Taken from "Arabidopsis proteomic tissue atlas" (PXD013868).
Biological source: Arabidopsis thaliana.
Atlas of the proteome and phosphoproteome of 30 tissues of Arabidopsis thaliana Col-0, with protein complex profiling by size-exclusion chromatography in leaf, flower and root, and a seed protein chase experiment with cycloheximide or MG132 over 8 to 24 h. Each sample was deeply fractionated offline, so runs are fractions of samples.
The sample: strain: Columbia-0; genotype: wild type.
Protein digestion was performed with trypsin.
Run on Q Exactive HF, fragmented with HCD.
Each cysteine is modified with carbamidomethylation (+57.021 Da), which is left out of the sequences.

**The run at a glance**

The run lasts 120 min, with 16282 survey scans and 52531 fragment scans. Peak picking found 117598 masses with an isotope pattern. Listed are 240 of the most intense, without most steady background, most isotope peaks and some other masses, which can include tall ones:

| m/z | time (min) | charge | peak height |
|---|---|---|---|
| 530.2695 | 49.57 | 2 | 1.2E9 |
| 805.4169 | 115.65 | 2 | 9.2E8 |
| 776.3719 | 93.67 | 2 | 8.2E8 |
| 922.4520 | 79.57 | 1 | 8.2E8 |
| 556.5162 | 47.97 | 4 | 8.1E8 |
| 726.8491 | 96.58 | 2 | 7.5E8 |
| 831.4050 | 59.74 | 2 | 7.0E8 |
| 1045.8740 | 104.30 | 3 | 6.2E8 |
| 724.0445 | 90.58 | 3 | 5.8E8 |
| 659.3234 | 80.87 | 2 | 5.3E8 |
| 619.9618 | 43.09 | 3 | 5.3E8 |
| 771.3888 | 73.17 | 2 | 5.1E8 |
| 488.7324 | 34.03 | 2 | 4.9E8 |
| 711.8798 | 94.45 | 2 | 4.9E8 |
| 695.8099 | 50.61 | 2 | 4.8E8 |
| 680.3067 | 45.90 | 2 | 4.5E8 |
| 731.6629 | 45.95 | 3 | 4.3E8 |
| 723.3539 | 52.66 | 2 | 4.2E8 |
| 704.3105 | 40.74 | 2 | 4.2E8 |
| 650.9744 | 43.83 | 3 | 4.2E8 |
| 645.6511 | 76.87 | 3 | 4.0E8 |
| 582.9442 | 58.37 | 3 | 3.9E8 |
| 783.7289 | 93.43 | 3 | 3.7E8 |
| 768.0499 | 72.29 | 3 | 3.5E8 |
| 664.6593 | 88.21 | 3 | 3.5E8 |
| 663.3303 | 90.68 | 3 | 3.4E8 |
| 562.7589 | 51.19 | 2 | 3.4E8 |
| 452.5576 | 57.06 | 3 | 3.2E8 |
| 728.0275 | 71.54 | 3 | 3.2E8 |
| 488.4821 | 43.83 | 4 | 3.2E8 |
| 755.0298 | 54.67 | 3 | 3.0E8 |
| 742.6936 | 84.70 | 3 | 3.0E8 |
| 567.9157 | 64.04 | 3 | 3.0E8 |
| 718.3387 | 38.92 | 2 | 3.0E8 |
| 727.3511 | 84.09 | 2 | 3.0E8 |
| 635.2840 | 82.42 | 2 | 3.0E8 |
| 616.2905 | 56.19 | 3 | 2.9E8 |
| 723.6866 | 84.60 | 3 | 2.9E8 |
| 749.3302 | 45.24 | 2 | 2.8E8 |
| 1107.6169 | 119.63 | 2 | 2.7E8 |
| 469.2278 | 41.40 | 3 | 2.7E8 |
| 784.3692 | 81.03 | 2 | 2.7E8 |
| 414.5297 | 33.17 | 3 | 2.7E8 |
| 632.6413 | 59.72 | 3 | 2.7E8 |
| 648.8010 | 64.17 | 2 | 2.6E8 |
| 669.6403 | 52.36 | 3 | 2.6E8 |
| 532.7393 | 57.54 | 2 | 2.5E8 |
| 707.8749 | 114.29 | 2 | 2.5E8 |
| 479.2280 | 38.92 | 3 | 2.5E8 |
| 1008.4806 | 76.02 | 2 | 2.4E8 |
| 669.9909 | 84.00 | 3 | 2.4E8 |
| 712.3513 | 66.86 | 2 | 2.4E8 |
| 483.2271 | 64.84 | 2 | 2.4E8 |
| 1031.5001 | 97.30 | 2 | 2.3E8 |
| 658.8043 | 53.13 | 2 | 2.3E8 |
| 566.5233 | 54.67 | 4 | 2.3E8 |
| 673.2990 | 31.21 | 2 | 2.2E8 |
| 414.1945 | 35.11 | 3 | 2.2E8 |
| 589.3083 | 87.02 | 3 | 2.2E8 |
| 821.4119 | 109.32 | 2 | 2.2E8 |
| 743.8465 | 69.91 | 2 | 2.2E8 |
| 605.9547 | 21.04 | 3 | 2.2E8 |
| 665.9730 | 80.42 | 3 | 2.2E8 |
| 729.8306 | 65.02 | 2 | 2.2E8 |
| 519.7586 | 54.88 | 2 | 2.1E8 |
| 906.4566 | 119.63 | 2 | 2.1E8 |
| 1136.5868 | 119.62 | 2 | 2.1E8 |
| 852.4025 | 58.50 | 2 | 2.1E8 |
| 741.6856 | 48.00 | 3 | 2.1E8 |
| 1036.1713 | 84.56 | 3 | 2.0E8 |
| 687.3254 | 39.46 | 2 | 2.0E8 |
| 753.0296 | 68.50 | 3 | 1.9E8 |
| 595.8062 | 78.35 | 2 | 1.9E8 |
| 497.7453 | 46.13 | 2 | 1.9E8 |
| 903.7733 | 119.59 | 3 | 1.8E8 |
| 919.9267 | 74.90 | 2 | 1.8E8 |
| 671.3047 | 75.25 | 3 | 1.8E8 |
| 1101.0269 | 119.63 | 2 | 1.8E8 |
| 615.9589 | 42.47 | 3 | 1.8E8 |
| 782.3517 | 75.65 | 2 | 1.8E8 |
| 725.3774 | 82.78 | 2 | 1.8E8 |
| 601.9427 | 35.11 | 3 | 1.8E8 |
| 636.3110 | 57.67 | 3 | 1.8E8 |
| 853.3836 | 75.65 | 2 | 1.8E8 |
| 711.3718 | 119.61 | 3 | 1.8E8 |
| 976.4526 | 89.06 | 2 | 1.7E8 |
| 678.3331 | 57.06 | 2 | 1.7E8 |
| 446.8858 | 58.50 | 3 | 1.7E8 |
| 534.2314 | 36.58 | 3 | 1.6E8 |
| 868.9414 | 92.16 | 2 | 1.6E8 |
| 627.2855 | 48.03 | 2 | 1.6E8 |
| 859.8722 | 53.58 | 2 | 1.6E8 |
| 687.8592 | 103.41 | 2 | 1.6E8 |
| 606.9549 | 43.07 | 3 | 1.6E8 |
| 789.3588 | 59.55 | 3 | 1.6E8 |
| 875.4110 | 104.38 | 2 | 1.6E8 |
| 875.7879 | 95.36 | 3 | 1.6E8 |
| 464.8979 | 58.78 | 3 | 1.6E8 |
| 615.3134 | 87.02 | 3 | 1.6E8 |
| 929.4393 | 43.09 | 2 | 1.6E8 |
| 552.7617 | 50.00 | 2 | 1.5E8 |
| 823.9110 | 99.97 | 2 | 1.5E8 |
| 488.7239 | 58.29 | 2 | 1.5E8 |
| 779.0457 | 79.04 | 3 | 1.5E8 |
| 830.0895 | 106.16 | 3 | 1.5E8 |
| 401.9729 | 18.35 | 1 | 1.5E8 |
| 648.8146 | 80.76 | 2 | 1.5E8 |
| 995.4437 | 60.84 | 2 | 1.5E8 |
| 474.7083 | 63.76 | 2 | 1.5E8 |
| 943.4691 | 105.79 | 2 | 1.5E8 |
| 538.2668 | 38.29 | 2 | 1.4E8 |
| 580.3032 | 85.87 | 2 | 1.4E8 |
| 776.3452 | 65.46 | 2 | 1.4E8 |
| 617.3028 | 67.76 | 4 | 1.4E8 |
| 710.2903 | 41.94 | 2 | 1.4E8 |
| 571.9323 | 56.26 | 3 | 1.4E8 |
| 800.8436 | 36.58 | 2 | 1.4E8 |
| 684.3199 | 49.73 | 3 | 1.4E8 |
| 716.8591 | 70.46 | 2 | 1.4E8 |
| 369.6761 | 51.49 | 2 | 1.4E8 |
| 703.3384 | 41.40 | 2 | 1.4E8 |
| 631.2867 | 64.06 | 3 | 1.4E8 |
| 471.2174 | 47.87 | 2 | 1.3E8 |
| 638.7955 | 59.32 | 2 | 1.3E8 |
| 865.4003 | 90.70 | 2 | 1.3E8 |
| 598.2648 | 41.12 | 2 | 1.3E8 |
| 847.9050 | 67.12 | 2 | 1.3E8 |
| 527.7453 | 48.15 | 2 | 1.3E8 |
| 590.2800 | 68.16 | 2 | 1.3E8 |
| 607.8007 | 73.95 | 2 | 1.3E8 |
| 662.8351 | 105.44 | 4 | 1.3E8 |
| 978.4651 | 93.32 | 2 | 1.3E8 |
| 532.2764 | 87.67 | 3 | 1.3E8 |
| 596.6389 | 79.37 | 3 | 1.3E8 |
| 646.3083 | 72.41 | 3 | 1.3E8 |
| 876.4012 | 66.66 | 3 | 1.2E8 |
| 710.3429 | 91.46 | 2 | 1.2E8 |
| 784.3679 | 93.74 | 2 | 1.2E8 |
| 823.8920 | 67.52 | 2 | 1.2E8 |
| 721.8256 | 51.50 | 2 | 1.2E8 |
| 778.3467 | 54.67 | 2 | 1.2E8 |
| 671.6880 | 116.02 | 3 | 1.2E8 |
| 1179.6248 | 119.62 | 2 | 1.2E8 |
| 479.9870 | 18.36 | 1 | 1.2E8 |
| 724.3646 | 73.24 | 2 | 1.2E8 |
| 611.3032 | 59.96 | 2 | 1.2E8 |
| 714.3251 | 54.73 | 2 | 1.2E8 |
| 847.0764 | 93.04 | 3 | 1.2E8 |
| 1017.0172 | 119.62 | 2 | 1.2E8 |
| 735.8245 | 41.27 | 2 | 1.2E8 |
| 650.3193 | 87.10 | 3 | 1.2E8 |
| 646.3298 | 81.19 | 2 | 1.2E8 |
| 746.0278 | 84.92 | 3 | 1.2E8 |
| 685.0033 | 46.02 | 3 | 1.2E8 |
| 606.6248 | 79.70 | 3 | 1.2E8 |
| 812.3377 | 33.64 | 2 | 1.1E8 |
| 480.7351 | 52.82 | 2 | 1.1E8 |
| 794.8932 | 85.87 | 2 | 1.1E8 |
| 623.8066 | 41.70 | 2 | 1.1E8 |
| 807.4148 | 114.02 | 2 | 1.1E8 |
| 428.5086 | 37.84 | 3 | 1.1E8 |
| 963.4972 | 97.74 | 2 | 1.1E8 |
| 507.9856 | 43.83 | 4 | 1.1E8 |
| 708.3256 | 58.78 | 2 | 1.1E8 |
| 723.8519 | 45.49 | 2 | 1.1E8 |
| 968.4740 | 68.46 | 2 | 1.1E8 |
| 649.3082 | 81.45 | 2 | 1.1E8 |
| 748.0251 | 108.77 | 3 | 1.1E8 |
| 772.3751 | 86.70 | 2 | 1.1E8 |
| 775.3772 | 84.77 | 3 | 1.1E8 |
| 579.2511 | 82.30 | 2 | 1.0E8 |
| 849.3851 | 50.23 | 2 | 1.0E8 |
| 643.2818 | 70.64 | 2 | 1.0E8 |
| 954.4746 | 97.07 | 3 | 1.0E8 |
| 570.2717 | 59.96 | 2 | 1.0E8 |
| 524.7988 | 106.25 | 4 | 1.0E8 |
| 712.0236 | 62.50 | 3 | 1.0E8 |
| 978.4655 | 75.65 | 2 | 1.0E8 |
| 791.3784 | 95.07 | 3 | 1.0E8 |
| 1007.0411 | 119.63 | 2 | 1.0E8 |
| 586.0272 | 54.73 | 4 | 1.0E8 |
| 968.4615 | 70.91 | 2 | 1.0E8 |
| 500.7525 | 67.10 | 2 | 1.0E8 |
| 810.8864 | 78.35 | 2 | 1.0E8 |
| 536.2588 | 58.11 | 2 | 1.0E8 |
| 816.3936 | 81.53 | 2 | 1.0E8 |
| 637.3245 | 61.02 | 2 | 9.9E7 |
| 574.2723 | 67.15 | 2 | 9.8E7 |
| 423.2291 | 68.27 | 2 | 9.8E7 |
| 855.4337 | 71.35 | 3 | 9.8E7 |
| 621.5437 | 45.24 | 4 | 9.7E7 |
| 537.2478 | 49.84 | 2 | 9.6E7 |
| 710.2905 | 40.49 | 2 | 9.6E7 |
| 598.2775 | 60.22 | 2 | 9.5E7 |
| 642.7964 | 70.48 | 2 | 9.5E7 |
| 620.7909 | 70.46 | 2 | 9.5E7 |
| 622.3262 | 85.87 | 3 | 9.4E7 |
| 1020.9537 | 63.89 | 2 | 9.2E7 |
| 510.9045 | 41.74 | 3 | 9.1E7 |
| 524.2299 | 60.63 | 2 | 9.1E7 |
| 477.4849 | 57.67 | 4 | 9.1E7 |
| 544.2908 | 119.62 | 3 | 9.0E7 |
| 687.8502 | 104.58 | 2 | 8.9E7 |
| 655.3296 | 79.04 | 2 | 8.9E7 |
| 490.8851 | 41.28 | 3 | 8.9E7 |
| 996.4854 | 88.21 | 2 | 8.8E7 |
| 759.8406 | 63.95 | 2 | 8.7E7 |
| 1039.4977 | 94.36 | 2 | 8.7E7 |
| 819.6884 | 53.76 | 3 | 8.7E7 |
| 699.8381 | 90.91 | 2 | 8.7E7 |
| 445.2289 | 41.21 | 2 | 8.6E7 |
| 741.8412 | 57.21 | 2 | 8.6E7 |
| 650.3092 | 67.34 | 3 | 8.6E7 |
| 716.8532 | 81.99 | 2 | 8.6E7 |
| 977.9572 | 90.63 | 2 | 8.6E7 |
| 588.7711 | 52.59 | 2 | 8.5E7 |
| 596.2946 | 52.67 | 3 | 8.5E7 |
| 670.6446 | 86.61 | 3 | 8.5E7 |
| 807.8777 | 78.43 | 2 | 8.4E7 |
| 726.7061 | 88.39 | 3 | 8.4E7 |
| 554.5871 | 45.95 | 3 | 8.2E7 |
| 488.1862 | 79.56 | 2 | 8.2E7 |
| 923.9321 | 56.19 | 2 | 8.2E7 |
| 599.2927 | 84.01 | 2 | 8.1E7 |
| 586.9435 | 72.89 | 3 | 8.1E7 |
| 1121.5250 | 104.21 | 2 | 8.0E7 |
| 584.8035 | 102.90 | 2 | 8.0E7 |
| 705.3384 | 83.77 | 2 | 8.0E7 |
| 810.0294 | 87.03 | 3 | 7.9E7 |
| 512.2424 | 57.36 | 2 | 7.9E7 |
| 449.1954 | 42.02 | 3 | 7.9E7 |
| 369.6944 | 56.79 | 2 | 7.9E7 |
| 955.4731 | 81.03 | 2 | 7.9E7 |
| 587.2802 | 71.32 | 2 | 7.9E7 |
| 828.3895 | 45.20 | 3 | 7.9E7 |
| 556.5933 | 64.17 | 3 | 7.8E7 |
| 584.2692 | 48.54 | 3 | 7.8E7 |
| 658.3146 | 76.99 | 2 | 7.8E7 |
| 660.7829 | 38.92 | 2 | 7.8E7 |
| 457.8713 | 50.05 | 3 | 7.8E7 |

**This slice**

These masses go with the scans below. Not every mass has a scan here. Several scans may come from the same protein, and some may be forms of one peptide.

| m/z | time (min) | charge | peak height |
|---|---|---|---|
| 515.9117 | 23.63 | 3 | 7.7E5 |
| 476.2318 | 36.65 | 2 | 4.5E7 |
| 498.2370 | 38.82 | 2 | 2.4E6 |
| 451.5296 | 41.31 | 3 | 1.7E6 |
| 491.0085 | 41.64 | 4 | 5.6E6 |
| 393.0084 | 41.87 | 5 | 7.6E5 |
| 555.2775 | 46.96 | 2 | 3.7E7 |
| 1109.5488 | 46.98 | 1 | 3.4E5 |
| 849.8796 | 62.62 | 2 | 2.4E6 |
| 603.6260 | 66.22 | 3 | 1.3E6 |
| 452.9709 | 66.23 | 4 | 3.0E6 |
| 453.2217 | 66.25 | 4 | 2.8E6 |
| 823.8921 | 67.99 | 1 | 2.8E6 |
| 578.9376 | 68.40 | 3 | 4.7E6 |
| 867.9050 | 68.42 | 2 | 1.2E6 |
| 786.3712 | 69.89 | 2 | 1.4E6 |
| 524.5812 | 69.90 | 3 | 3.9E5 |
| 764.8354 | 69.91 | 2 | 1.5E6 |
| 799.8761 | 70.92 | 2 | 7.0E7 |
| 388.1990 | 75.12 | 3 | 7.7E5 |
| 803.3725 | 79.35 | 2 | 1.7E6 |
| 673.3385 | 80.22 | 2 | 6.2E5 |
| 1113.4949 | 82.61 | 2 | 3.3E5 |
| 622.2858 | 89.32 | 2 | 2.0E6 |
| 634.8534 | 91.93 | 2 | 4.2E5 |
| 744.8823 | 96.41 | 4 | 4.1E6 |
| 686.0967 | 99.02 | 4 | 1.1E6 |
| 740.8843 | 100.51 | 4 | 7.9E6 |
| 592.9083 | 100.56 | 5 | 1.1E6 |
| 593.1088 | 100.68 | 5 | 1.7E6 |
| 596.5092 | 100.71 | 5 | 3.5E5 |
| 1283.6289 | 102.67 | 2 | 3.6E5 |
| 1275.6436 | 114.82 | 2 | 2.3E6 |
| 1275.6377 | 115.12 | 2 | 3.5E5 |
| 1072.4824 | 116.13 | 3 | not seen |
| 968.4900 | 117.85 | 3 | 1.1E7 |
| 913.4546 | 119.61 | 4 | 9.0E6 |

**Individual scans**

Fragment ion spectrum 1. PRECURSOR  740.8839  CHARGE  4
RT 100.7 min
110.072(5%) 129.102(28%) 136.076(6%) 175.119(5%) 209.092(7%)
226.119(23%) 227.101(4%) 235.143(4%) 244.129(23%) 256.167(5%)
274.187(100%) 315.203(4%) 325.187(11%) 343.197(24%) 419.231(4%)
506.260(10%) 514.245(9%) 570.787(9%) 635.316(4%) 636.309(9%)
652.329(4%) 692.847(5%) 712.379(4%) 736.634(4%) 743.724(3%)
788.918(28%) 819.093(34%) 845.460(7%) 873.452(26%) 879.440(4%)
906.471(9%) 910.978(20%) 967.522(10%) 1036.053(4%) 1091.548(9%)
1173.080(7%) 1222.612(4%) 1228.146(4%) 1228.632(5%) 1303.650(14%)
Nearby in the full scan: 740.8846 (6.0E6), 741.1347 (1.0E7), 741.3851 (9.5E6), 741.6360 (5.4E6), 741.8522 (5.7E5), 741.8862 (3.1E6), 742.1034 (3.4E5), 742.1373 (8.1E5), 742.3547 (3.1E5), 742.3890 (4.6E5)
Fragment ions:
110.07: Imm-H
136.08: Imm-Y
175.12: y1
226.12: b2-H2O
227.10: b2-NH3
244.13: b2
274.19: y2
315.20: a3
325.19: b3-H2O
343.20: b3
506.26: b4
514.25: b9++
570.79: b10++
635.32: internal-PEGTHL
636.31: b11++
692.85: b12++
736.63: p-NH3++++
743.72: y18+++
788.92: y12++
819.09: y20+++
845.46: y13++
873.45: y21+++
906.47: y22+++
910.98: y14++
967.52: y15++
1036.05: y16++
Peptide candidates:
#1 DKVYPEGTHLMIPWFERPVIYDVR, probability 90%

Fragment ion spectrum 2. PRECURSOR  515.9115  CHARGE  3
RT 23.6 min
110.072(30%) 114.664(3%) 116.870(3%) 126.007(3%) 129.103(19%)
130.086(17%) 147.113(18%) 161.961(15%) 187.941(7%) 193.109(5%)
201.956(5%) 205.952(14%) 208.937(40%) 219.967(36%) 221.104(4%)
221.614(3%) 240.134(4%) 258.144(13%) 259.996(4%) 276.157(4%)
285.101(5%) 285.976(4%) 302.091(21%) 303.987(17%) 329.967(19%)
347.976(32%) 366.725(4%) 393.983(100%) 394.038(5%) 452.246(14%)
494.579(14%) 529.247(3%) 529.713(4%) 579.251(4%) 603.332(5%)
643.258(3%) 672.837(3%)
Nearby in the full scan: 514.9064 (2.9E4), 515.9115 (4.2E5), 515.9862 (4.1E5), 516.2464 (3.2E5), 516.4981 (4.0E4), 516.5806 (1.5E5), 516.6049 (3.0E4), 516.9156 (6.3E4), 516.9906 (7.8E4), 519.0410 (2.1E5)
Fragment ions:
110.07: Imm-H
129.10: y1-H2O
130.09: y1-NH3
147.11: y1
221.10: b4++
258.14: y2-H2O
276.16: y2
285.10: b2
452.25: y8++
494.58: p-CH4SO+++
529.71: b10++
579.25: b6-CH4SO
603.33: y5
643.26: b6
Peptide candidates:
#1 HM(+15.99)VGSDGDKDIVEK, probability 99%

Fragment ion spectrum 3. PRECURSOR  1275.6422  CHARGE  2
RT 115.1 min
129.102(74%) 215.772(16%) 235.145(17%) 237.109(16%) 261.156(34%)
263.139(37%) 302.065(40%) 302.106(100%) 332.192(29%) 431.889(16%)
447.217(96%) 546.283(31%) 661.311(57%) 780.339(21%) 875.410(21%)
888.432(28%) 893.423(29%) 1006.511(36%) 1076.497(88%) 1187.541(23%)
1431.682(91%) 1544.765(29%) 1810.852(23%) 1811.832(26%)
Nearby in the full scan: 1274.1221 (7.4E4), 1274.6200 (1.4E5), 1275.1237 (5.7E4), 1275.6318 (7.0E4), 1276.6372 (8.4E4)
Fragment ions:
235.15: a2
261.16: y2
263.14: b2
332.19: y3
447.22: y4
546.28: y5
661.31: y6
780.34: b7
875.41: b8-H2O
888.43: y8
893.42: b8
1006.51: b9
1076.50: y10
1187.54: y11-NH3
1431.68: y13
1544.77: y14
Peptide candidates:
#1 VYLSSDDLLLNLQGMNLDVDAKN, probability 99%

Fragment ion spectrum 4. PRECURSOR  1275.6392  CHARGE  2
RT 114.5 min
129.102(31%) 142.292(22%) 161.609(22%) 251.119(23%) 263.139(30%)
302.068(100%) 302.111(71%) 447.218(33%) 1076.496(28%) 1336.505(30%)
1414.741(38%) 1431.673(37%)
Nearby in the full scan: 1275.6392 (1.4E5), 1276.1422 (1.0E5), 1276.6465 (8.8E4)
Same precursor as scan 3. Shared peaks include scan 3's b2, y4, y10 and y13.
Fragment ions:
263.14: b2
447.22: y4
1076.50: y10
1431.67: y13
Peptide candidates:
#1 VYLSSDDLLLNLQGMNLDVDAKN, probability 60%

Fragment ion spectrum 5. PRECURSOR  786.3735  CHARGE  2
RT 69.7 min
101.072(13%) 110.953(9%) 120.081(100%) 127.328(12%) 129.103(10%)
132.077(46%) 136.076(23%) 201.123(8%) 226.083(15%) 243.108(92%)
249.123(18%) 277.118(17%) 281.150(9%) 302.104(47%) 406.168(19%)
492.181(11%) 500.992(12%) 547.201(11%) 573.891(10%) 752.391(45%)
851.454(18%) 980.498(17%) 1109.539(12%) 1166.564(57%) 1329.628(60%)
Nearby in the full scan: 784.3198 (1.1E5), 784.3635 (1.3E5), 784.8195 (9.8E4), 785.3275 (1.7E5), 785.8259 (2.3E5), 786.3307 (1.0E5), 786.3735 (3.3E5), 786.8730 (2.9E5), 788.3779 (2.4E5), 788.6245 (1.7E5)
Fragment ions:
101.07: Imm-Q
136.08: Imm-Y
226.08: b2-NH3
243.11: b2
406.17: b3
752.39: y6
851.45: y7
980.50: y8
1109.54: y9
1166.56: y10
1329.63: y11
Peptide candidates:
#1 NQYGEEVYSEVVR, probability 99%

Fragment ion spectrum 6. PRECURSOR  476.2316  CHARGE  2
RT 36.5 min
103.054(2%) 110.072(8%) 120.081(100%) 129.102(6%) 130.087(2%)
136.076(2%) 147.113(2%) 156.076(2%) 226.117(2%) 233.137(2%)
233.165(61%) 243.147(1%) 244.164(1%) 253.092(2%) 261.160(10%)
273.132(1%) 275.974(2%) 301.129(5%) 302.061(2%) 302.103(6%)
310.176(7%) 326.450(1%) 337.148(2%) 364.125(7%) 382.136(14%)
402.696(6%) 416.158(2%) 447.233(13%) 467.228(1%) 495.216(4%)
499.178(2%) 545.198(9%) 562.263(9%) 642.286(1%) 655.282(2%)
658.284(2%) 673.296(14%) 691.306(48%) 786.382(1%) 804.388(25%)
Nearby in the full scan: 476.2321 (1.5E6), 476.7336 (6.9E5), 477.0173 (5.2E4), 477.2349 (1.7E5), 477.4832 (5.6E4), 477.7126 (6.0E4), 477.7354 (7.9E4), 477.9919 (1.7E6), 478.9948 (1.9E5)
Fragment ions:
110.07: Imm-H
120.08: Imm-F
129.10: y1-H2O
130.09: y1-NH3
136.08: Imm-Y
147.11: y1
233.17: a2
243.15: b2-H2O
253.09: internal-DH
261.16: b2
273.13: internal-HY-CO
301.13: internal-HY
310.18: y2
337.15: y5-H2O++
364.13: internal-EDH-H2O
382.14: internal-EDH
402.70: y6++
416.16: internal-DHY
447.23: y3
467.23: p-H2O++
495.22: internal-LEDH
545.20: internal-EDHY
562.26: y4
642.29: b5
673.30: y5-H2O
691.31: y5
786.38: y6-H2O
804.39: y6
Peptide candidates:
#1 FLEDHYK, probability 99%

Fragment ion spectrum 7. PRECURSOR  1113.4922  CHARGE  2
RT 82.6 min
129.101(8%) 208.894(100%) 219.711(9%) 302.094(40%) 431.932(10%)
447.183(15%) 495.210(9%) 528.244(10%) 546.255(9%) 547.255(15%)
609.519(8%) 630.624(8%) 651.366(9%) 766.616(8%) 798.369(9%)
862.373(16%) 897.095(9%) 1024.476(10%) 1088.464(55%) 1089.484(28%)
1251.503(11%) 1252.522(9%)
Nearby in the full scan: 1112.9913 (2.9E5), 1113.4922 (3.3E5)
Fragment ions: nothing assigned
Peptide candidates: no confident match

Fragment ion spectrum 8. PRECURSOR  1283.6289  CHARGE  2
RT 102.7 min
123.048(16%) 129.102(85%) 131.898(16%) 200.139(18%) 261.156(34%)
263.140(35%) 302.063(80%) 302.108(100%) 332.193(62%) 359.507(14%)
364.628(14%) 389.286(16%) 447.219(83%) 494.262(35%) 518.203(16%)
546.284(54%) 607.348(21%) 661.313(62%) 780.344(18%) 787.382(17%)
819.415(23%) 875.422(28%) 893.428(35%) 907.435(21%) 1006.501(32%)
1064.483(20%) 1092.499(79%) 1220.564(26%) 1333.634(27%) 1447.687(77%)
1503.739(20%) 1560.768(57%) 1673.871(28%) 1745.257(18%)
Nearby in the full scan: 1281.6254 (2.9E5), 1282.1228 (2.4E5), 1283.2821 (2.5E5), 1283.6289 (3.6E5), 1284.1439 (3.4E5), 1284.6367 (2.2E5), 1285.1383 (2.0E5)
Relative to scan 3, this peptide measures about 15.97 Da heavier. The peaks in common include that scan's b7, b8, b9, y2, y3, y4, y5 and y6. Moved by the same mass: that scan's y13 to 1447.69, y14 to 1560.77.
Fragment ions:
200.14: internal-AK
261.16: y2
263.14: b2
332.19: y3
447.22: y4
546.28: y5
661.31: y6
780.34: b7
875.42: b8-H2O
893.43: b8
1006.50: b9
1092.50: y10
1220.56: y11
1333.63: y12
1447.69: y13
1560.77: y14
1673.87: y15
Peptide candidates:
#1 VYLSSDDLLLNLQGM(+15.99)NLDVDAKN, probability 90%

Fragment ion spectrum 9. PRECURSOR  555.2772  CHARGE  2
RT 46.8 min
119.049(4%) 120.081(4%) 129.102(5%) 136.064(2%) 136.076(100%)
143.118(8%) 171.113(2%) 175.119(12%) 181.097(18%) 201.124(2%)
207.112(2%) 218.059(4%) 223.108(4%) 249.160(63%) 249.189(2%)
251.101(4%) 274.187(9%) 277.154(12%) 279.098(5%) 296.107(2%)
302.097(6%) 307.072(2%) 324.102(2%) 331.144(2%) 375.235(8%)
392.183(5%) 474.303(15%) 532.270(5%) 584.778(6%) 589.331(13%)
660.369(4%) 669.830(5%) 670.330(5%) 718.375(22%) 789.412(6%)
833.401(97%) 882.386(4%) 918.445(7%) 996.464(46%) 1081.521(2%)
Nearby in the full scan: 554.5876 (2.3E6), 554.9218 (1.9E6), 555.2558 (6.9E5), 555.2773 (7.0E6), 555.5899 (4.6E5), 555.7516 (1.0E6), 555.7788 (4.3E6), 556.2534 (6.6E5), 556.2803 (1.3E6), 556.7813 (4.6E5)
Fragment ions:
136.08: Imm-Y
175.12: y1
201.12: internal-VT
249.16: a2
251.10: internal-YD-CO
274.19: y2
277.15: b2
279.10: internal-YD
375.24: y3
392.18: b3
474.30: y4
589.33: y5
718.38: y6
833.40: y7
996.46: y8
Peptide candidates:
#1 IYDEDVTVR, probability 99%
Probable second peptide in the scan: YCGISYEEKEEVR, 3+, precursor 554.59. Ions: b2 324.10, y4 532.27, y5 660.37, y6 789.41, y8 1081.52

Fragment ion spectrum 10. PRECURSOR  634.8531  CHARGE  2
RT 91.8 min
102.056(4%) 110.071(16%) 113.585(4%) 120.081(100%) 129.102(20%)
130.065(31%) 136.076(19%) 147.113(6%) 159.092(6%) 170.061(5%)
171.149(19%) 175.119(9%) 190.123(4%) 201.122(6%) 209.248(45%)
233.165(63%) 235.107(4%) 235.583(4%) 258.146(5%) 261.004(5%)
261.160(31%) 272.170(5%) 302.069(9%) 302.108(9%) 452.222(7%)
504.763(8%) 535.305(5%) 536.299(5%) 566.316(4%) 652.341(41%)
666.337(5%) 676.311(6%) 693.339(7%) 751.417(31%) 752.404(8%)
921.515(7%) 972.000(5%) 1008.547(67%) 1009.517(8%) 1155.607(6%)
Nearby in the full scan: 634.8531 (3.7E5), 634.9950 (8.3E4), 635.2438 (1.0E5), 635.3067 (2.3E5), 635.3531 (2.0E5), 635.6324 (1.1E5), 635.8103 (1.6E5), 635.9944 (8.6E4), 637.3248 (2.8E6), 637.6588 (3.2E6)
Fragment ions:
120.08: Imm-F
136.08: Imm-Y
175.12: y1
201.12: internal-SL
233.17: a2
235.11: internal-FS
258.15: internal-SGL
261.16: b2
452.22: y3
652.34: y5
921.52: y8
1008.55: y9
1155.61: y10
Peptide candidates:
#1 LFSGLVSLYNR, probability 99%

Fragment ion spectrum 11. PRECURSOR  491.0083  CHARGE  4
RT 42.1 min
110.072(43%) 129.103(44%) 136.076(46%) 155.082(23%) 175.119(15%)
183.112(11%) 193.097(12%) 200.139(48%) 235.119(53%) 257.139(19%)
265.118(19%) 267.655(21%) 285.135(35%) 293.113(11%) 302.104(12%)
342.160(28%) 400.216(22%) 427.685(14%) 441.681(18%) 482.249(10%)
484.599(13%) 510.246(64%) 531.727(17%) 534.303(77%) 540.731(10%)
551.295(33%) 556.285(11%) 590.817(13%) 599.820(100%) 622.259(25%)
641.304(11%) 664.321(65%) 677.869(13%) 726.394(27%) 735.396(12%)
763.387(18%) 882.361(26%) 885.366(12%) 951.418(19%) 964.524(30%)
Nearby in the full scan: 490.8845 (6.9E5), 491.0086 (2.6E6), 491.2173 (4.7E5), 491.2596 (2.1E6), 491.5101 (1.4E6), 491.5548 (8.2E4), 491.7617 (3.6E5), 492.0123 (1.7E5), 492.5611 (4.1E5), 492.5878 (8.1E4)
Fragment ions:
110.07: Imm-H
136.08: Imm-Y
155.08: internal-GP
175.12: y1
235.12: internal-PH
257.14: a2
267.66: y4++
285.14: b2
342.16: b3
400.22: y10+++
482.25: a5
484.60: y13+++
510.25: b5
534.30: y4
551.30: y9++
590.82: y10-H2O++
599.82: y10++
641.30: b13-H2O++
664.32: b7
677.87: y12++
726.39: y13++
735.40: a8
763.39: b8
964.52: y8
Peptide candidates:
#1 HFGPAPGVPHSNTKPYVR, probability 99%

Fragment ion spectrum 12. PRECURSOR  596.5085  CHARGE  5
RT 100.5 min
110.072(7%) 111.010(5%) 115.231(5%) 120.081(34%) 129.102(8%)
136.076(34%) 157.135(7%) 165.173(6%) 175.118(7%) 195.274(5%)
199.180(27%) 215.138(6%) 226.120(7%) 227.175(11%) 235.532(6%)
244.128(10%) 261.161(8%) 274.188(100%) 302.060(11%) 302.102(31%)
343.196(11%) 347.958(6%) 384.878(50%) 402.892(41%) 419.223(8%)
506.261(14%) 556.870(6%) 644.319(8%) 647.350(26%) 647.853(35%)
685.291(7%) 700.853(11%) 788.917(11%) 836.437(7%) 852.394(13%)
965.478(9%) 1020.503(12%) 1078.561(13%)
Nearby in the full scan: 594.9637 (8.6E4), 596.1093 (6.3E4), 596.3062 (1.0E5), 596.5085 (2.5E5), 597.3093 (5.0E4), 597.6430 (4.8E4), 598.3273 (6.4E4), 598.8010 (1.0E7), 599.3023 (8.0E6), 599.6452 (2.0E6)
Fragment ions:
110.07: Imm-H
120.08: Imm-F
136.08: Imm-Y
175.12: y1
226.12: b2-H2O
244.13: b2
274.19: y2
343.20: b3
506.26: b4
647.35: y10++
647.85: y10++ M+1
700.85: b12++
788.92: y12++
Peptide candidates:
#1 DKVYPEGTHLM(+15.99)IPWFERPVIYDVR with an M+2 precursor, probability 85%

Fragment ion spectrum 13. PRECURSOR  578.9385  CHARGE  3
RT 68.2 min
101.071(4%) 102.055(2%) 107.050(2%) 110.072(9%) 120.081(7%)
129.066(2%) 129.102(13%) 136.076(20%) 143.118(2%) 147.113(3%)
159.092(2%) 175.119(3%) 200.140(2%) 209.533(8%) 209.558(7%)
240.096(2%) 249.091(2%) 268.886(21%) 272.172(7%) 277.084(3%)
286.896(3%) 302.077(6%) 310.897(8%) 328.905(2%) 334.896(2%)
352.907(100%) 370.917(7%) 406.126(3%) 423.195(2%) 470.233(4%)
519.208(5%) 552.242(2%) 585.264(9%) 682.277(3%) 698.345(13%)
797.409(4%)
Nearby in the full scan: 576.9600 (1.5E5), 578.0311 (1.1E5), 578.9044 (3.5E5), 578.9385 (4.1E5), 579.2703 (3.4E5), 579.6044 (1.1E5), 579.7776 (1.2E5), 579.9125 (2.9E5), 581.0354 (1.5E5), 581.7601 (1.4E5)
Fragment ions:
101.07: Imm-Q
102.06: Imm-E
110.07: Imm-H
129.10: y1-H2O
136.08: Imm-Y
147.11: y1
249.09: a2
277.08: b2
406.13: b3
423.20: internal-LDGH
470.23: y4
519.21: b4
585.26: y5
682.28: b5
698.35: y6
797.41: y7
Peptide candidates:
#1 M(+15.99)EELYQQVLDGHEK, probability 99%

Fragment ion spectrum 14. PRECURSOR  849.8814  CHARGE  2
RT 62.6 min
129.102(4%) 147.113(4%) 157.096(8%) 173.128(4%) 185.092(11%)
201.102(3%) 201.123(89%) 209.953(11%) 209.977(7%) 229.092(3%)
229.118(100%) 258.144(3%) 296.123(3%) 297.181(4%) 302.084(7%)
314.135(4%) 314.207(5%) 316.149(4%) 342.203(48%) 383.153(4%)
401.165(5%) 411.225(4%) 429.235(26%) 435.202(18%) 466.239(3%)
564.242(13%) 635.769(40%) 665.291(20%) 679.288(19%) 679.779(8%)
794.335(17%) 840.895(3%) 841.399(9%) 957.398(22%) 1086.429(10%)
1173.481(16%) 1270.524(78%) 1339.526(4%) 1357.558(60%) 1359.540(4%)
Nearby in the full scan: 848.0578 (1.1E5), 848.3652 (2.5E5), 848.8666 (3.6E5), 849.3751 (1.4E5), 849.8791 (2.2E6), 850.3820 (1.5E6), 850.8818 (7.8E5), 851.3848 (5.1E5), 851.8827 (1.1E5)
Fragment ions:
129.10: y1-H2O
147.11: y1
157.10: internal-SP-CO
185.09: internal-SP
201.12: a2
229.12: b2
258.14: y2-NH3
296.12: internal-PSE-H2O
314.14: internal-PSE
314.21: a3
342.20: b3
401.17: internal-SPSE
411.23: b4-H2O
429.24: b4
435.20: y3
564.24: y4
635.77: y10++
665.29: y5
679.29: y11++
794.34: y6
957.40: y7
1086.43: y8
1173.48: y9
1270.52: y10
1357.56: y11
Peptide candidates:
#1 DLISPSEYETECQK, probability 99%

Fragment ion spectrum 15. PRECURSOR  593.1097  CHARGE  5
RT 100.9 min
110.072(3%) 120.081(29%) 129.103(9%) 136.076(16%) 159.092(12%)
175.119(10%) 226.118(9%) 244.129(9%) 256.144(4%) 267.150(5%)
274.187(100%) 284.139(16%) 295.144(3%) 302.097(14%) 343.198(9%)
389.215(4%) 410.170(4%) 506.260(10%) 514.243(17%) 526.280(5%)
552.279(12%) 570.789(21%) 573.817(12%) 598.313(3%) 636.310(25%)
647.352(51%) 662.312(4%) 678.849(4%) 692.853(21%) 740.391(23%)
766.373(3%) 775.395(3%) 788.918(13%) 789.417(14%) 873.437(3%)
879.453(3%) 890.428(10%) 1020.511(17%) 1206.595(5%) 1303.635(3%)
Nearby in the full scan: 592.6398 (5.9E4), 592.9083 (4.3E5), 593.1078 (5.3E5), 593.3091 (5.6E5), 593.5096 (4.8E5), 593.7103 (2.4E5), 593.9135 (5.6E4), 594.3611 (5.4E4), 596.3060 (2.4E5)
Fragment ions:
110.07: Imm-H
120.08: Imm-F
136.08: Imm-Y
159.09: Imm-W
175.12: y1
226.12: b2-H2O
244.13: b2
256.14: internal-PW-CO
274.19: y2
284.14: internal-PW
343.20: b3
389.22: y3
506.26: b4
514.24: b9++
526.28: y12+++
552.28: y4
570.79: b10++
573.82: y9++
636.31: b11++
647.35: y10++
692.85: b12++
740.39: y11++
788.92: y12++
789.42: y12++ M+1
873.44: y21+++
890.43: b8
Peptide candidates:
#1 DKVYPEGTHLMIPWFERPVIYDVR with an M+1 precursor, probability 99%

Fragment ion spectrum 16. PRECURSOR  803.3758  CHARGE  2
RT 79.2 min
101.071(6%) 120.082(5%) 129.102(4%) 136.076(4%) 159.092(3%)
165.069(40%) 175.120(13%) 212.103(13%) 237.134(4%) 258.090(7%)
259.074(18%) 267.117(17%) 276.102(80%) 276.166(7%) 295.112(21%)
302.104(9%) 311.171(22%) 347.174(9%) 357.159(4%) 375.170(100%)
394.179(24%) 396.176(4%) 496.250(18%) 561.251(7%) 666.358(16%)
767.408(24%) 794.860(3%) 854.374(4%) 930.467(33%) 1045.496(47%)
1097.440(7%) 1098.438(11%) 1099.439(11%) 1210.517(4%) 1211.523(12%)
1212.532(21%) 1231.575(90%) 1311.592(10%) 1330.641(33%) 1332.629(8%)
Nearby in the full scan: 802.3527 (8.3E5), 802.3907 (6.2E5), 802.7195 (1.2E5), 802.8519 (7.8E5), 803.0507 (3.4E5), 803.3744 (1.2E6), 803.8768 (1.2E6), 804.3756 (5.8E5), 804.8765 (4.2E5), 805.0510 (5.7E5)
Fragment ions:
101.07: Imm-Q
136.08: Imm-Y
159.09: Imm-W
175.12: y1
212.10: b2-CH4SO
258.09: b2-H2O
259.07: b2-NH3
276.10: b2
276.17: y2
311.17: b3-CH4SO
347.17: a3
357.16: b3-H2O
375.17: b3
496.25: y4
561.25: b4
666.36: y6
767.41: y7
794.86: p-NH3++
930.47: y8
1045.50: y9
1231.58: y10
1330.64: y11
Peptide candidates:
#1 M(+15.99)QVWDYTGLGYTR, probability 99%

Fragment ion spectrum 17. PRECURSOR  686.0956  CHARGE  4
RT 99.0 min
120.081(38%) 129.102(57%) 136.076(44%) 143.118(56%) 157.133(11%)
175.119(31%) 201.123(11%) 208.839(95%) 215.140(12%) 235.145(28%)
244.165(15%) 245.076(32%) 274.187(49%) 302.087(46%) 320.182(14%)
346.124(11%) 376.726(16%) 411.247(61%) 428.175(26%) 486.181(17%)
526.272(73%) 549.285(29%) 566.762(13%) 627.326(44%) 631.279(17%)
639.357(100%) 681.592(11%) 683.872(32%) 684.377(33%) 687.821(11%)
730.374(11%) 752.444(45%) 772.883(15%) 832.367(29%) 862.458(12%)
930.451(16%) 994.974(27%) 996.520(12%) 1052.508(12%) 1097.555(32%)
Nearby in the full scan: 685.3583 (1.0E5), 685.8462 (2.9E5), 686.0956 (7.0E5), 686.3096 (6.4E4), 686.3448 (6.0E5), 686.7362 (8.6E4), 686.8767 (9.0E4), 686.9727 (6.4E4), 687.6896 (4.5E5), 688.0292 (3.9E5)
Fragment ions:
175.12: y1
201.12: internal-VT
245.08: internal-DE
274.19: y2
320.18: y5++
346.12: internal-TDE
376.73: y6++
411.25: y3
428.18: b5-H2O
526.27: y4
549.29: y9++
566.76: b11++
627.33: y11++
631.28: b12++
639.36: y5
681.59: p-NH3++++
683.87: y12++
684.38: y12++ M+1
687.82: b13++
752.44: y6
772.88: b15++
832.37: b8
862.46: y15++
930.45: b18++
994.97: b19++
996.52: y8
1097.56: y9
Peptide candidates:
#1 N(+0.98)GSSVKEEGKDEILGVTDELIDHVR with an M+1 precursor, probability 90%

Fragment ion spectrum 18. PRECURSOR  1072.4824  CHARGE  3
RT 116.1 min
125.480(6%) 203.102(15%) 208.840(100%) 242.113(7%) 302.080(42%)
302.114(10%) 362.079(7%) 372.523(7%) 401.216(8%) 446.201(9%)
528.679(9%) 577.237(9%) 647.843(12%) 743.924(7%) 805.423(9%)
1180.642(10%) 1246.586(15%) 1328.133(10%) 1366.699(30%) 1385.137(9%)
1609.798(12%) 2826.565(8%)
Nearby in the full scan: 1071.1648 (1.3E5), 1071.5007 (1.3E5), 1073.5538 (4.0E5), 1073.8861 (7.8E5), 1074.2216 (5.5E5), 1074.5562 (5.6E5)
Fragment ions:
203.10: b2
242.11: b3-H2O
446.20: b4
1246.59: y21++
1385.14: y23++
Peptide candidates:
#1 TTGWNYSQNAIICTVEHTAENYTAWQR with an M+1 precursor, probability 35%
#2 TTGWN(+0.98)YSQNAIICTVEHTAENYTAWQR, probability 20%
The 1 Da shift has two readings: isotope or deamidation.

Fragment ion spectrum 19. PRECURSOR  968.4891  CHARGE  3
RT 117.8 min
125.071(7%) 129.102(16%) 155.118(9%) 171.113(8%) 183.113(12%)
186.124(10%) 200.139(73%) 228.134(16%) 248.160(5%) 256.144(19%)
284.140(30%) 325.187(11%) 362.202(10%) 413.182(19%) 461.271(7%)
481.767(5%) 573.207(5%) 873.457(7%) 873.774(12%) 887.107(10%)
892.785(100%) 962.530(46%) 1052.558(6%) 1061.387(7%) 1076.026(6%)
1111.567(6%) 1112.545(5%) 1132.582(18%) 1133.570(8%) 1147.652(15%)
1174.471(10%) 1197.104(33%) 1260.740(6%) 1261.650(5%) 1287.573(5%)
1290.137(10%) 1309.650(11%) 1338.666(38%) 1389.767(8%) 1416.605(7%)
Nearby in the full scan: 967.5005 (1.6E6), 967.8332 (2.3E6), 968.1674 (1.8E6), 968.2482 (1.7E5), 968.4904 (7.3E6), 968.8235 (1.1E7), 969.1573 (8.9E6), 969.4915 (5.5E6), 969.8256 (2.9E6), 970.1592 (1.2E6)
Fragment ions:
129.10: y1-H2O
171.11: internal-LG
186.12: internal-GK
200.14: a2
228.13: b2
248.16: y2
256.14: internal-PW-CO
284.14: internal-PW
325.19: b3
362.20: y3
413.18: internal-PWE
461.27: y4
481.77: y9++
962.53: y9
1052.56: y19++
1132.58: y20++
1147.65: y11
1197.10: y21++
1260.74: y12
1290.14: y22++
1338.67: y23++
1389.77: y13
Peptide candidates:
#1 NLPWECTEEELIELGKPFGTVVNTK, probability 99%

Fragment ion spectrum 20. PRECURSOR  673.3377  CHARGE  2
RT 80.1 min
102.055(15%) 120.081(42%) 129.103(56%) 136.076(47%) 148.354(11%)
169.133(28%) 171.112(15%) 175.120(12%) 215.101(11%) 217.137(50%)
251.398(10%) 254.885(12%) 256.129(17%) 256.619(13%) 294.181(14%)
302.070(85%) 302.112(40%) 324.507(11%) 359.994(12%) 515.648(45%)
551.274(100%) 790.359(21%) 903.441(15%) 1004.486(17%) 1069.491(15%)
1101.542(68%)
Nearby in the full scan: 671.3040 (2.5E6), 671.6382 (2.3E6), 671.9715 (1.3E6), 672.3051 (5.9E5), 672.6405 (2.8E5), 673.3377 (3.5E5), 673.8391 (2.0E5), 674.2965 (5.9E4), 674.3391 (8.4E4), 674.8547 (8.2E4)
Fragment ions:
102.06: Imm-E
175.12: y1
217.14: a2
551.27: y9++
790.36: y6
903.44: y7
1004.49: y8
1101.54: y9
Peptide candidates:
#1 LMPTIEEELDR, probability 95%

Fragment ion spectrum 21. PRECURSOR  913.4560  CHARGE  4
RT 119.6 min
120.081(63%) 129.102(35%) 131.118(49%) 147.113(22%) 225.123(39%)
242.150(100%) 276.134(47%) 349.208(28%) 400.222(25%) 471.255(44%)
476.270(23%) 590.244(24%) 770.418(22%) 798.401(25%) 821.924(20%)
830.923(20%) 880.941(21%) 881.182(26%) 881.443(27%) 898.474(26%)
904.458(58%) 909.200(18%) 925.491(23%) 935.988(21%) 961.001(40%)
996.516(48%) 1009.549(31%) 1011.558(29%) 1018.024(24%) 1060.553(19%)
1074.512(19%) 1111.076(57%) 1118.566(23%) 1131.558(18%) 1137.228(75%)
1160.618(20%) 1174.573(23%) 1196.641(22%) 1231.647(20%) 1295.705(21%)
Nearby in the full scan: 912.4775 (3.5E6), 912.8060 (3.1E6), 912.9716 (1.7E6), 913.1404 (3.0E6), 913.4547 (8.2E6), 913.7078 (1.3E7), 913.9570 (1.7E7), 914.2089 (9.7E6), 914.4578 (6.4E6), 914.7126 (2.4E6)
Fragment ions:
120.08: Imm-F
129.10: y1-H2O
147.11: y1
225.12: b2-NH3
242.15: b2
349.21: y3
770.42: y7
821.92: y14++
881.44: y8-NH3
898.47: y8
909.20: p-NH3++++
935.99: y16++
1011.56: y9
1137.23: y29+++
Peptide candidates:
#1 IQTCDNILHQVDETLDLFNELQLQHQGVTTK, probability 90%
Probable second peptide in the scan: DKGVAPTEFEEQVTQALFDLENTNQELKSELK, 4+, precursor 913.46. Ions: b4 400.22, b5 471.26, y4 476.27, b8 798.40, b10 1074.51

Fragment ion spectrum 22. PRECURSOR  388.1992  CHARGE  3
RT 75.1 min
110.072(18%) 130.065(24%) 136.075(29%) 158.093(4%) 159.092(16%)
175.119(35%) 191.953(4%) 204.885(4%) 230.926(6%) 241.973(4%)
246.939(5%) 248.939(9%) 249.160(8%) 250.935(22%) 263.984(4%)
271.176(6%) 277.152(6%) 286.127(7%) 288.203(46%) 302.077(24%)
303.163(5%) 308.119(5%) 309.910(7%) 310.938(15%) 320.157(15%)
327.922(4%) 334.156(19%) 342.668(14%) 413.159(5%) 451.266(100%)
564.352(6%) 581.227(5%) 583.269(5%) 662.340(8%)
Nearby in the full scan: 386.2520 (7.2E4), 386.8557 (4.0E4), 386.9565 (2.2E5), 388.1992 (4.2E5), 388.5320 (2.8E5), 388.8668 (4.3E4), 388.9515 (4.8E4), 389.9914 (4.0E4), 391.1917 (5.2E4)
Fragment ions:
110.07: Imm-H
136.08: Imm-Y
158.09: y1-NH3
159.09: Imm-W
175.12: y1
249.16: internal-LY-CO
271.18: y2-NH3
277.15: internal-LY
288.20: y2
308.12: b3-H2O
413.16: b4
451.27: y3
564.35: y4
581.23: b5-H2O
Peptide candidates:
#1 GMHSWLYLR, probability 99%

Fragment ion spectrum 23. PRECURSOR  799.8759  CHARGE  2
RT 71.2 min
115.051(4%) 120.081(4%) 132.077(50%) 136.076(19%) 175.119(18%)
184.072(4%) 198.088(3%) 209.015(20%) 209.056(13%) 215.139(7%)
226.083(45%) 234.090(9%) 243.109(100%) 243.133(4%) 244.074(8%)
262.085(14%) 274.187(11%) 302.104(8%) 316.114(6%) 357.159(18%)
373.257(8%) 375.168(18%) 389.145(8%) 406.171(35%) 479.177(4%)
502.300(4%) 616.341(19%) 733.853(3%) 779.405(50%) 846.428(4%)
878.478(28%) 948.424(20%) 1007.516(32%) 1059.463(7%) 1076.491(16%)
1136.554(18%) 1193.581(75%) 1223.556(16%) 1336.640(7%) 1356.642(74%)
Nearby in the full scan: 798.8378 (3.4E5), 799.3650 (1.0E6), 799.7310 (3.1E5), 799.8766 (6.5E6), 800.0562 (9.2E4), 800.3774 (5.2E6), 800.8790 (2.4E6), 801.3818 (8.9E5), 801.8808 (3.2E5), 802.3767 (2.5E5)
Fragment ions:
136.08: Imm-Y
175.12: y1
226.08: b2-NH3
243.11: b2
274.19: y2
316.11: internal-GEE
373.26: y3
389.15: b3-NH3
406.17: b3
479.18: internal-YGEE
502.30: y4
616.34: y5
733.85: y12-H2O++
779.41: y6
878.48: y7
1007.52: y8
1136.55: y9
1193.58: y10
1356.64: y11
Peptide candidates:
#1 NQYGEEVYNEVVR, probability 99%

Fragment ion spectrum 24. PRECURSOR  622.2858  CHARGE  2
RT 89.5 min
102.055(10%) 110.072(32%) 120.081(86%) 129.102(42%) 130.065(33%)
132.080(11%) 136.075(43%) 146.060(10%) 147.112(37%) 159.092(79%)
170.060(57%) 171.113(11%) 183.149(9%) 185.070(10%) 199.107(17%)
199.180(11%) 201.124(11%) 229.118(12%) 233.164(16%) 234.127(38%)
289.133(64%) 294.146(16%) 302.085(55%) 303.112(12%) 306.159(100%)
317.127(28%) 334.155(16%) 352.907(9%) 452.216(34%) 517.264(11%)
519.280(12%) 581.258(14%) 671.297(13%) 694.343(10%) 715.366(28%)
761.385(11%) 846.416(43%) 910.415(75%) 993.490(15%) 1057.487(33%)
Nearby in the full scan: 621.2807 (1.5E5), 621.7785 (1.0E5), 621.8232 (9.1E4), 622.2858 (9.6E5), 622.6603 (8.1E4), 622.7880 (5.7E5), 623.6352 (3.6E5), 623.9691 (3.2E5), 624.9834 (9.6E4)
Fragment ions:
102.06: Imm-E
120.08: Imm-F
129.10: y1-H2O
147.11: y1
159.09: Imm-W
201.12: internal-DL-CO
229.12: internal-DL
294.15: y2
306.16: a2
334.16: b2
452.22: y4
581.26: y5
694.34: y6
846.42: y8-CH4SO
910.42: y8
993.49: y9-CH4SO
1057.49: y9
Peptide candidates:
#1 WFTDLESAM(+15.99)K, probability 99%

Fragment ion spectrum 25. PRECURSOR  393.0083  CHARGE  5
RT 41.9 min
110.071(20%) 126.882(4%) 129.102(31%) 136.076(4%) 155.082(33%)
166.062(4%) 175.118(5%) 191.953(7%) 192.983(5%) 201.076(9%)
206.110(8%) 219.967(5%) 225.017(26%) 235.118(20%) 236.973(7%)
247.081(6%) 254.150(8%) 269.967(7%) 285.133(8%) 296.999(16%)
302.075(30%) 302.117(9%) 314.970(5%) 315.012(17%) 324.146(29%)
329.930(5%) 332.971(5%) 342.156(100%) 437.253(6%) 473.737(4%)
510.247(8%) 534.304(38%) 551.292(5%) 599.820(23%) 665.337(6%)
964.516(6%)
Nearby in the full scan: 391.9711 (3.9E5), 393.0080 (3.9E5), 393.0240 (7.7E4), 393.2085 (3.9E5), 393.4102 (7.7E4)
Same neutral mass as scan 11, in a different charge state and at about the same time. Recurring here: that scan's b2, b3, b5, y1, y4, y8, y9++ and y10++.
Fragment ions:
110.07: Imm-H
136.08: Imm-Y
155.08: internal-GP
175.12: y1
235.12: internal-PH
254.15: internal-PGV
285.13: b2
324.15: b3-H2O
342.16: b3
437.25: y3
510.25: b5
534.30: y4
551.29: y9++
599.82: y10++
665.34: internal-PHSNTK
964.52: y8
Peptide candidates:
#1 HFGPAPGVPHSNTKPYVR, probability 99%

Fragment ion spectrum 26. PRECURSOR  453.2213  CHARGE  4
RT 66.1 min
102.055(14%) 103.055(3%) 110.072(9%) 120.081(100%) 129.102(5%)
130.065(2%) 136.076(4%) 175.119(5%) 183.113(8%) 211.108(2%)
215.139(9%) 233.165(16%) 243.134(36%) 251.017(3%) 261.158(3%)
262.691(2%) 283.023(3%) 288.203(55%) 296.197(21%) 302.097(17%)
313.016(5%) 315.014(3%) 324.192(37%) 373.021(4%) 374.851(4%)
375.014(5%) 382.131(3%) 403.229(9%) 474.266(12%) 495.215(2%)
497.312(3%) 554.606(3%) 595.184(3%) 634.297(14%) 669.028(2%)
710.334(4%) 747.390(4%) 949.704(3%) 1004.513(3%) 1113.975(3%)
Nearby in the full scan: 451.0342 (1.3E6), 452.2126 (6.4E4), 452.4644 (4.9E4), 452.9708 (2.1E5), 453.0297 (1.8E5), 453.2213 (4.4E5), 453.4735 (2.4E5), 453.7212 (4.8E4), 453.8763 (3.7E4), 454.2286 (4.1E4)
Fragment ions:
102.06: Imm-E
110.07: Imm-H
120.08: Imm-F
136.08: Imm-Y
175.12: y1
215.14: internal-LE-CO
233.17: a2
243.13: internal-LE
261.16: b2
288.20: y2
403.23: y3
474.27: y4
495.22: internal-LEDH
554.61: y13+++
634.30: y5
710.33: y11++
747.39: y6
1004.51: y8
Peptide candidates:
#1 FLEDHYKELCADIR with an M+1 precursor, probability 99%

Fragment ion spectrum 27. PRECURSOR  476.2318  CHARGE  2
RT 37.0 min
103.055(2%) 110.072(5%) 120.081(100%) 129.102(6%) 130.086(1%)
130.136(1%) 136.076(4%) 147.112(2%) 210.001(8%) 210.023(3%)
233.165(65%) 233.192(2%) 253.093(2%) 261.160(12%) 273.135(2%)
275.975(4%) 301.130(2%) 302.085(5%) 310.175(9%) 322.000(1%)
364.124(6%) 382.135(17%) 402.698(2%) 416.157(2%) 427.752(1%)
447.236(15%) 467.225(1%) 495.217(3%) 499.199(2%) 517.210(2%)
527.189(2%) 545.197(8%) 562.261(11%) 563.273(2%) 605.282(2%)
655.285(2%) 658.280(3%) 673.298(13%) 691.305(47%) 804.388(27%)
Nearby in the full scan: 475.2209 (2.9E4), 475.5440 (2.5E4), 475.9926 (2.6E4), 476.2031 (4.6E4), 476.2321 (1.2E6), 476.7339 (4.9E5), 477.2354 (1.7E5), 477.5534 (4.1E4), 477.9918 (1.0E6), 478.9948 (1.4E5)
The same precursor as scan 6. The peaks in common include that scan's b2, y1, y2, y3, y4, y5, y6 and y6++.
Fragment ions:
110.07: Imm-H
120.08: Imm-F
129.10: y1-H2O
130.09: y1-NH3
136.08: Imm-Y
147.11: y1
233.17: a2
253.09: internal-DH
261.16: b2
273.14: internal-HY-CO
301.13: internal-HY
310.18: y2
364.12: internal-EDH-H2O
382.14: internal-EDH
402.70: y6++
416.16: internal-DHY
447.24: y3
467.23: p-H2O++
495.22: internal-LEDH
545.20: internal-EDHY
562.26: y4
673.30: y5-H2O
691.31: y5
804.39: y6
Peptide candidates:
#1 FLEDHYK, probability 99%

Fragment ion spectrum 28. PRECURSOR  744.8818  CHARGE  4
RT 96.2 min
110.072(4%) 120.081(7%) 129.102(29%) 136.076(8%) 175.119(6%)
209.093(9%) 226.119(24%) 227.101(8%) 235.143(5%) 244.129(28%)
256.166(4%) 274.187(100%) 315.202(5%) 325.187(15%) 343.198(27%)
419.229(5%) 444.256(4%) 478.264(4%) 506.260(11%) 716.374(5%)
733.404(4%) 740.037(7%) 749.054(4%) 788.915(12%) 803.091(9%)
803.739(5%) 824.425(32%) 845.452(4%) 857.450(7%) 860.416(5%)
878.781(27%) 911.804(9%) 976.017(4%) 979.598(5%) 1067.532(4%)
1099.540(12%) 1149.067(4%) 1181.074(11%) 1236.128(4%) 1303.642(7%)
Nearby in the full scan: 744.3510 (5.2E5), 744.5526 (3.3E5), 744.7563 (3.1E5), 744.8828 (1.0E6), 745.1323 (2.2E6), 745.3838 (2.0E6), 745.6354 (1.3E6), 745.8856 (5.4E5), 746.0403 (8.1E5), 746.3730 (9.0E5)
Compared with scan 1, the neutral mass is about 15.99 Da heavier. Shared peaks include that scan's b2, b3, b4, y1, y2, y12++ and y13++. Shifted by that mass, divided by the ion's charge: scan 1's y18+++ to 749.05, y20+++ to 824.43, y21+++ to 878.78, y22+++ to 911.80.
Fragment ions:
110.07: Imm-H
120.08: Imm-F
136.08: Imm-Y
175.12: y1
226.12: b2-H2O
227.10: b2-NH3
244.13: b2
274.19: y2
315.20: a3
325.19: b3-H2O
343.20: b3
478.26: a4
506.26: b4
749.05: y18+++
788.92: y12++
824.43: y20+++
845.45: y13++
878.78: y21+++
911.80: y22+++
1236.13: y20++
Peptide candidates:
#1 DKVYPEGTHLM(+15.99)IPWFERPVIYDVR, probability 90%

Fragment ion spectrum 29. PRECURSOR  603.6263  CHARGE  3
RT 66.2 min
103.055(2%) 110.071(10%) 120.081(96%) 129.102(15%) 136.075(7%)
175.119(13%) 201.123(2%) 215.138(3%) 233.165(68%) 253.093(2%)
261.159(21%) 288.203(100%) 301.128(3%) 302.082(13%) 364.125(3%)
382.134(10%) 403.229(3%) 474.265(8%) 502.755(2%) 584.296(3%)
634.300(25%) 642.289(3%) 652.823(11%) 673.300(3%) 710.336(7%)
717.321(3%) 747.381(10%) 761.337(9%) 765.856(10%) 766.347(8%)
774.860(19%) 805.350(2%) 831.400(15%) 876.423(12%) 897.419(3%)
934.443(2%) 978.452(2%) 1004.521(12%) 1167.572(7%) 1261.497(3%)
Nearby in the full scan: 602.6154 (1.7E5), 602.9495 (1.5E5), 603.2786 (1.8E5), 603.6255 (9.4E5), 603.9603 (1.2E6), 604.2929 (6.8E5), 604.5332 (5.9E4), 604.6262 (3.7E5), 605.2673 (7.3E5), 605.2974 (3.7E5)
Against scan 27, the neutral mass is about 857.41 Da heavier. Recurring here: that scan's b2. Shifted by that mass, divided by the ion's charge: that scan's y1 to 1004.52 (y8 here), y2 to 1167.57 (y9 here), y6++ to 831.40 (y13++ here).
Fragment ions:
110.07: Imm-H
120.08: Imm-F
136.08: Imm-Y
175.12: y1
233.17: a2
253.09: internal-DH
261.16: b2
288.20: y2
301.13: internal-HY
364.13: internal-EDH-H2O
382.13: internal-EDH
403.23: y3
474.27: y4
584.30: y9++
634.30: y5
642.29: b5
652.82: y10++
710.34: y11++
747.38: y6
761.34: b12++
765.86: y12-H2O++
766.35: y12-NH3++
774.86: y12++
805.35: b6
831.40: y13++
876.42: y7
1004.52: y8
1167.57: y9
Peptide candidates:
#1 FLEDHYKELCADIR, probability 99%

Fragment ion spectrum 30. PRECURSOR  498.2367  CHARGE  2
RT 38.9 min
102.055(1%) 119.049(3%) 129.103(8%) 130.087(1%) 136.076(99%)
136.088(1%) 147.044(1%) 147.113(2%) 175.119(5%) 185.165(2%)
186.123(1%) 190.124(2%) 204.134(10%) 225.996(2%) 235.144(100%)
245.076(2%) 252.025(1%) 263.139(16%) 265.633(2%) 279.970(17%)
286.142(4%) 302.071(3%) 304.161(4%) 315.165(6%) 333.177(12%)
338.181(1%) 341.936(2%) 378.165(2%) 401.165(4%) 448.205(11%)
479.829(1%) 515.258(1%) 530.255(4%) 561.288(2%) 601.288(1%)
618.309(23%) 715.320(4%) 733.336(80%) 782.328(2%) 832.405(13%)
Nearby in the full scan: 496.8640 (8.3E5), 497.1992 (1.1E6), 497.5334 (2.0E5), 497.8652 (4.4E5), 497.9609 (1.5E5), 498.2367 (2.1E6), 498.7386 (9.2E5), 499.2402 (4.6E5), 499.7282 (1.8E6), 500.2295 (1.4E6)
Fragment ions:
102.06: Imm-E
129.10: y1-H2O
130.09: y1-NH3
136.08: Imm-Y
147.11: y1
186.12: y2-H2O
204.13: y2
235.14: a2
245.08: internal-DE
263.14: b2
286.14: internal-DGL
315.17: y3-H2O
333.18: y3
378.17: b3
401.17: internal-DGLD
448.21: y4
561.29: y5
601.29: y6-NH3
618.31: y6
715.32: y7-H2O
733.34: y7
832.41: y8
Peptide candidates:
#1 YVDGLDEGK, probability 99%

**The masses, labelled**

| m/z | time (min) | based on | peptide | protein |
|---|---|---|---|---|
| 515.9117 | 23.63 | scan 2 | HM(+15.99)VGSDGDKDIVEK | hypothetical protein (A0A7G2FNP1) |
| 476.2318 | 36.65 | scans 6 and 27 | FLEDHYK | GH3.17 |
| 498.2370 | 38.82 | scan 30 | YVDGLDEGK | GH3.17 |
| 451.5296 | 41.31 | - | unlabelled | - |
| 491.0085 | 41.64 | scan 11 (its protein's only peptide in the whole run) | HFGPAPGVPHSNTKPYVR | RPL18C (rests on one peptide) |
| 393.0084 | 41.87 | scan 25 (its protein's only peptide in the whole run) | HFGPAPGVPHSNTKPYVR | RPL18C (rests on one peptide) |
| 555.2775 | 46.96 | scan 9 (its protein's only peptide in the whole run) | IYDEDVTVR | ARID4 (rests on one peptide) |
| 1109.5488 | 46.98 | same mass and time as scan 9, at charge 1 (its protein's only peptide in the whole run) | IYDEDVTVR | ARID4 (rests on one peptide) |
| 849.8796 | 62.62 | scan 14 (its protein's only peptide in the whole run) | DLISPSEYETECQK | VPS28-1 (rests on one peptide) |
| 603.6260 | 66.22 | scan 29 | FLEDHYKELCADIR | GH3.17 |
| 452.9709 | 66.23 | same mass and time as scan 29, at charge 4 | FLEDHYKELCADIR | GH3.17 |
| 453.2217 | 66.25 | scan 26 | FLEDHYKELCADIR with an M+1 precursor | GH3.17 |
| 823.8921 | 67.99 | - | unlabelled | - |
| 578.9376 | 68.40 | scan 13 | M(+15.99)EELYQQVLDGHEK | hypothetical protein (A0A7G2FNP1) |
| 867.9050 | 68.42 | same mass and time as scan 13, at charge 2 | M(+15.99)EELYQQVLDGHEK | hypothetical protein (A0A7G2FNP1) |
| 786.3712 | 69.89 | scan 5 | NQYGEEVYSEVVR | a variant or close relative of hypothetical protein (A0A7G2FNP1) |
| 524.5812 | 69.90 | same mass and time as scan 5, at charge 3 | NQYGEEVYSEVVR | a variant or close relative of hypothetical protein (A0A7G2FNP1) |
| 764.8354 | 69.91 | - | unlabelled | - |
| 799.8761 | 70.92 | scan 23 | NQYGEEVYNEVVR | hypothetical protein (A0A7G2FNP1) |
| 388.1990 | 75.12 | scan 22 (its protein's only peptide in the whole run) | GMHSWLYLR | MPPalpha2 (rests on one peptide) |
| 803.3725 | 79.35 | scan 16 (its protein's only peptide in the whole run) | M(+15.99)QVWDYTGLGYTR | COQ6 (rests on one peptide) |
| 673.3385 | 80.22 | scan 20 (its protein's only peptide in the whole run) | LMPTIEEELDR | GH3.5 (or a close relative) (rests on one peptide) |
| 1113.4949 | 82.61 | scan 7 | unlabelled | - |
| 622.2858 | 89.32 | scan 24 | WFTDLESAM(+15.99)K | COG3 |
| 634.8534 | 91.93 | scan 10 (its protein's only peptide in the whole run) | LFSGLVSLYNR | At4g10100 (Q8GW25) (rests on one peptide) |
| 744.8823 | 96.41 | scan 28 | DKVYPEGTHLM(+15.99)IPWFERPVIYDVR | PHB1 |
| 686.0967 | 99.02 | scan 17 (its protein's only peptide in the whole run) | N(+0.98)GSSVKEEGKDEILGVTDELIDHVR with an M+1 precursor | hypothetical protein (A0A7G2EN69) (rests on one peptide) |
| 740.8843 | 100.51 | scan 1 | DKVYPEGTHLMIPWFERPVIYDVR | PHB1 |
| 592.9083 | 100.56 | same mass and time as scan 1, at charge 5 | DKVYPEGTHLMIPWFERPVIYDVR | PHB1 |
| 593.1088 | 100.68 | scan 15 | DKVYPEGTHLMIPWFERPVIYDVR with an M+1 precursor | PHB1 |
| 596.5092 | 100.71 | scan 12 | DKVYPEGTHLM(+15.99)IPWFERPVIYDVR with an M+2 precursor | PHB1 |
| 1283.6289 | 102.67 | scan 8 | VYLSSDDLLLNLQGM(+15.99)NLDVDAKN | PHB1 |
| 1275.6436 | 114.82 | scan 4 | VYLSSDDLLLNLQGMNLDVDAKN (uncertain) | PHB1, if the peptide is right |
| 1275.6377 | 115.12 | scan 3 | VYLSSDDLLLNLQGMNLDVDAKN | PHB1 |
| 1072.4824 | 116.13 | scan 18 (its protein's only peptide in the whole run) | TTGWNYSQNAIICTVEHTAENYTAWQR with an M+1 precursor (only a guess) | COQ6, if the peptide is right (rests on one peptide) |
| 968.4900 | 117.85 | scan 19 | NLPWECTEEELIELGKPFGTVVNTK | hypothetical protein (A0A7G2FK42) |
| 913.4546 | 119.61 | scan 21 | IQTCDNILHQVDETLDLFNELQLQHQGVTTK | COG3 |

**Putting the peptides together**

- Scans 1, 3, 8, 12, 15 and 28: 2 peptides of Prohibitin-1, mitochondrial (PHB1, O49460). These scans cover residues 56-79 and 266-288 of its 288 residues. Scan 4 may belong here too.
- Scans 2, 5, 13 and 23: 4 peptides of hypothetical protein (AT9943_LOCUS22595, A0A7G2FNP1) or of its close relatives.
- Scans 6, 26, 27, 29 and 30: 3 peptides of Indole-3-acetic acid-amido synthetase GH3.17 (GH3.17, Q9FZ87). These scans cover residues 134-142 and 232-245 of its 609 residues.
- Scans 21 and 24: 2 peptides of Conserved oligomeric Golgi complex subunit 3 (COG3, F4HQ84). These scans cover residues 97-106 and 124-154 of its 784 residues.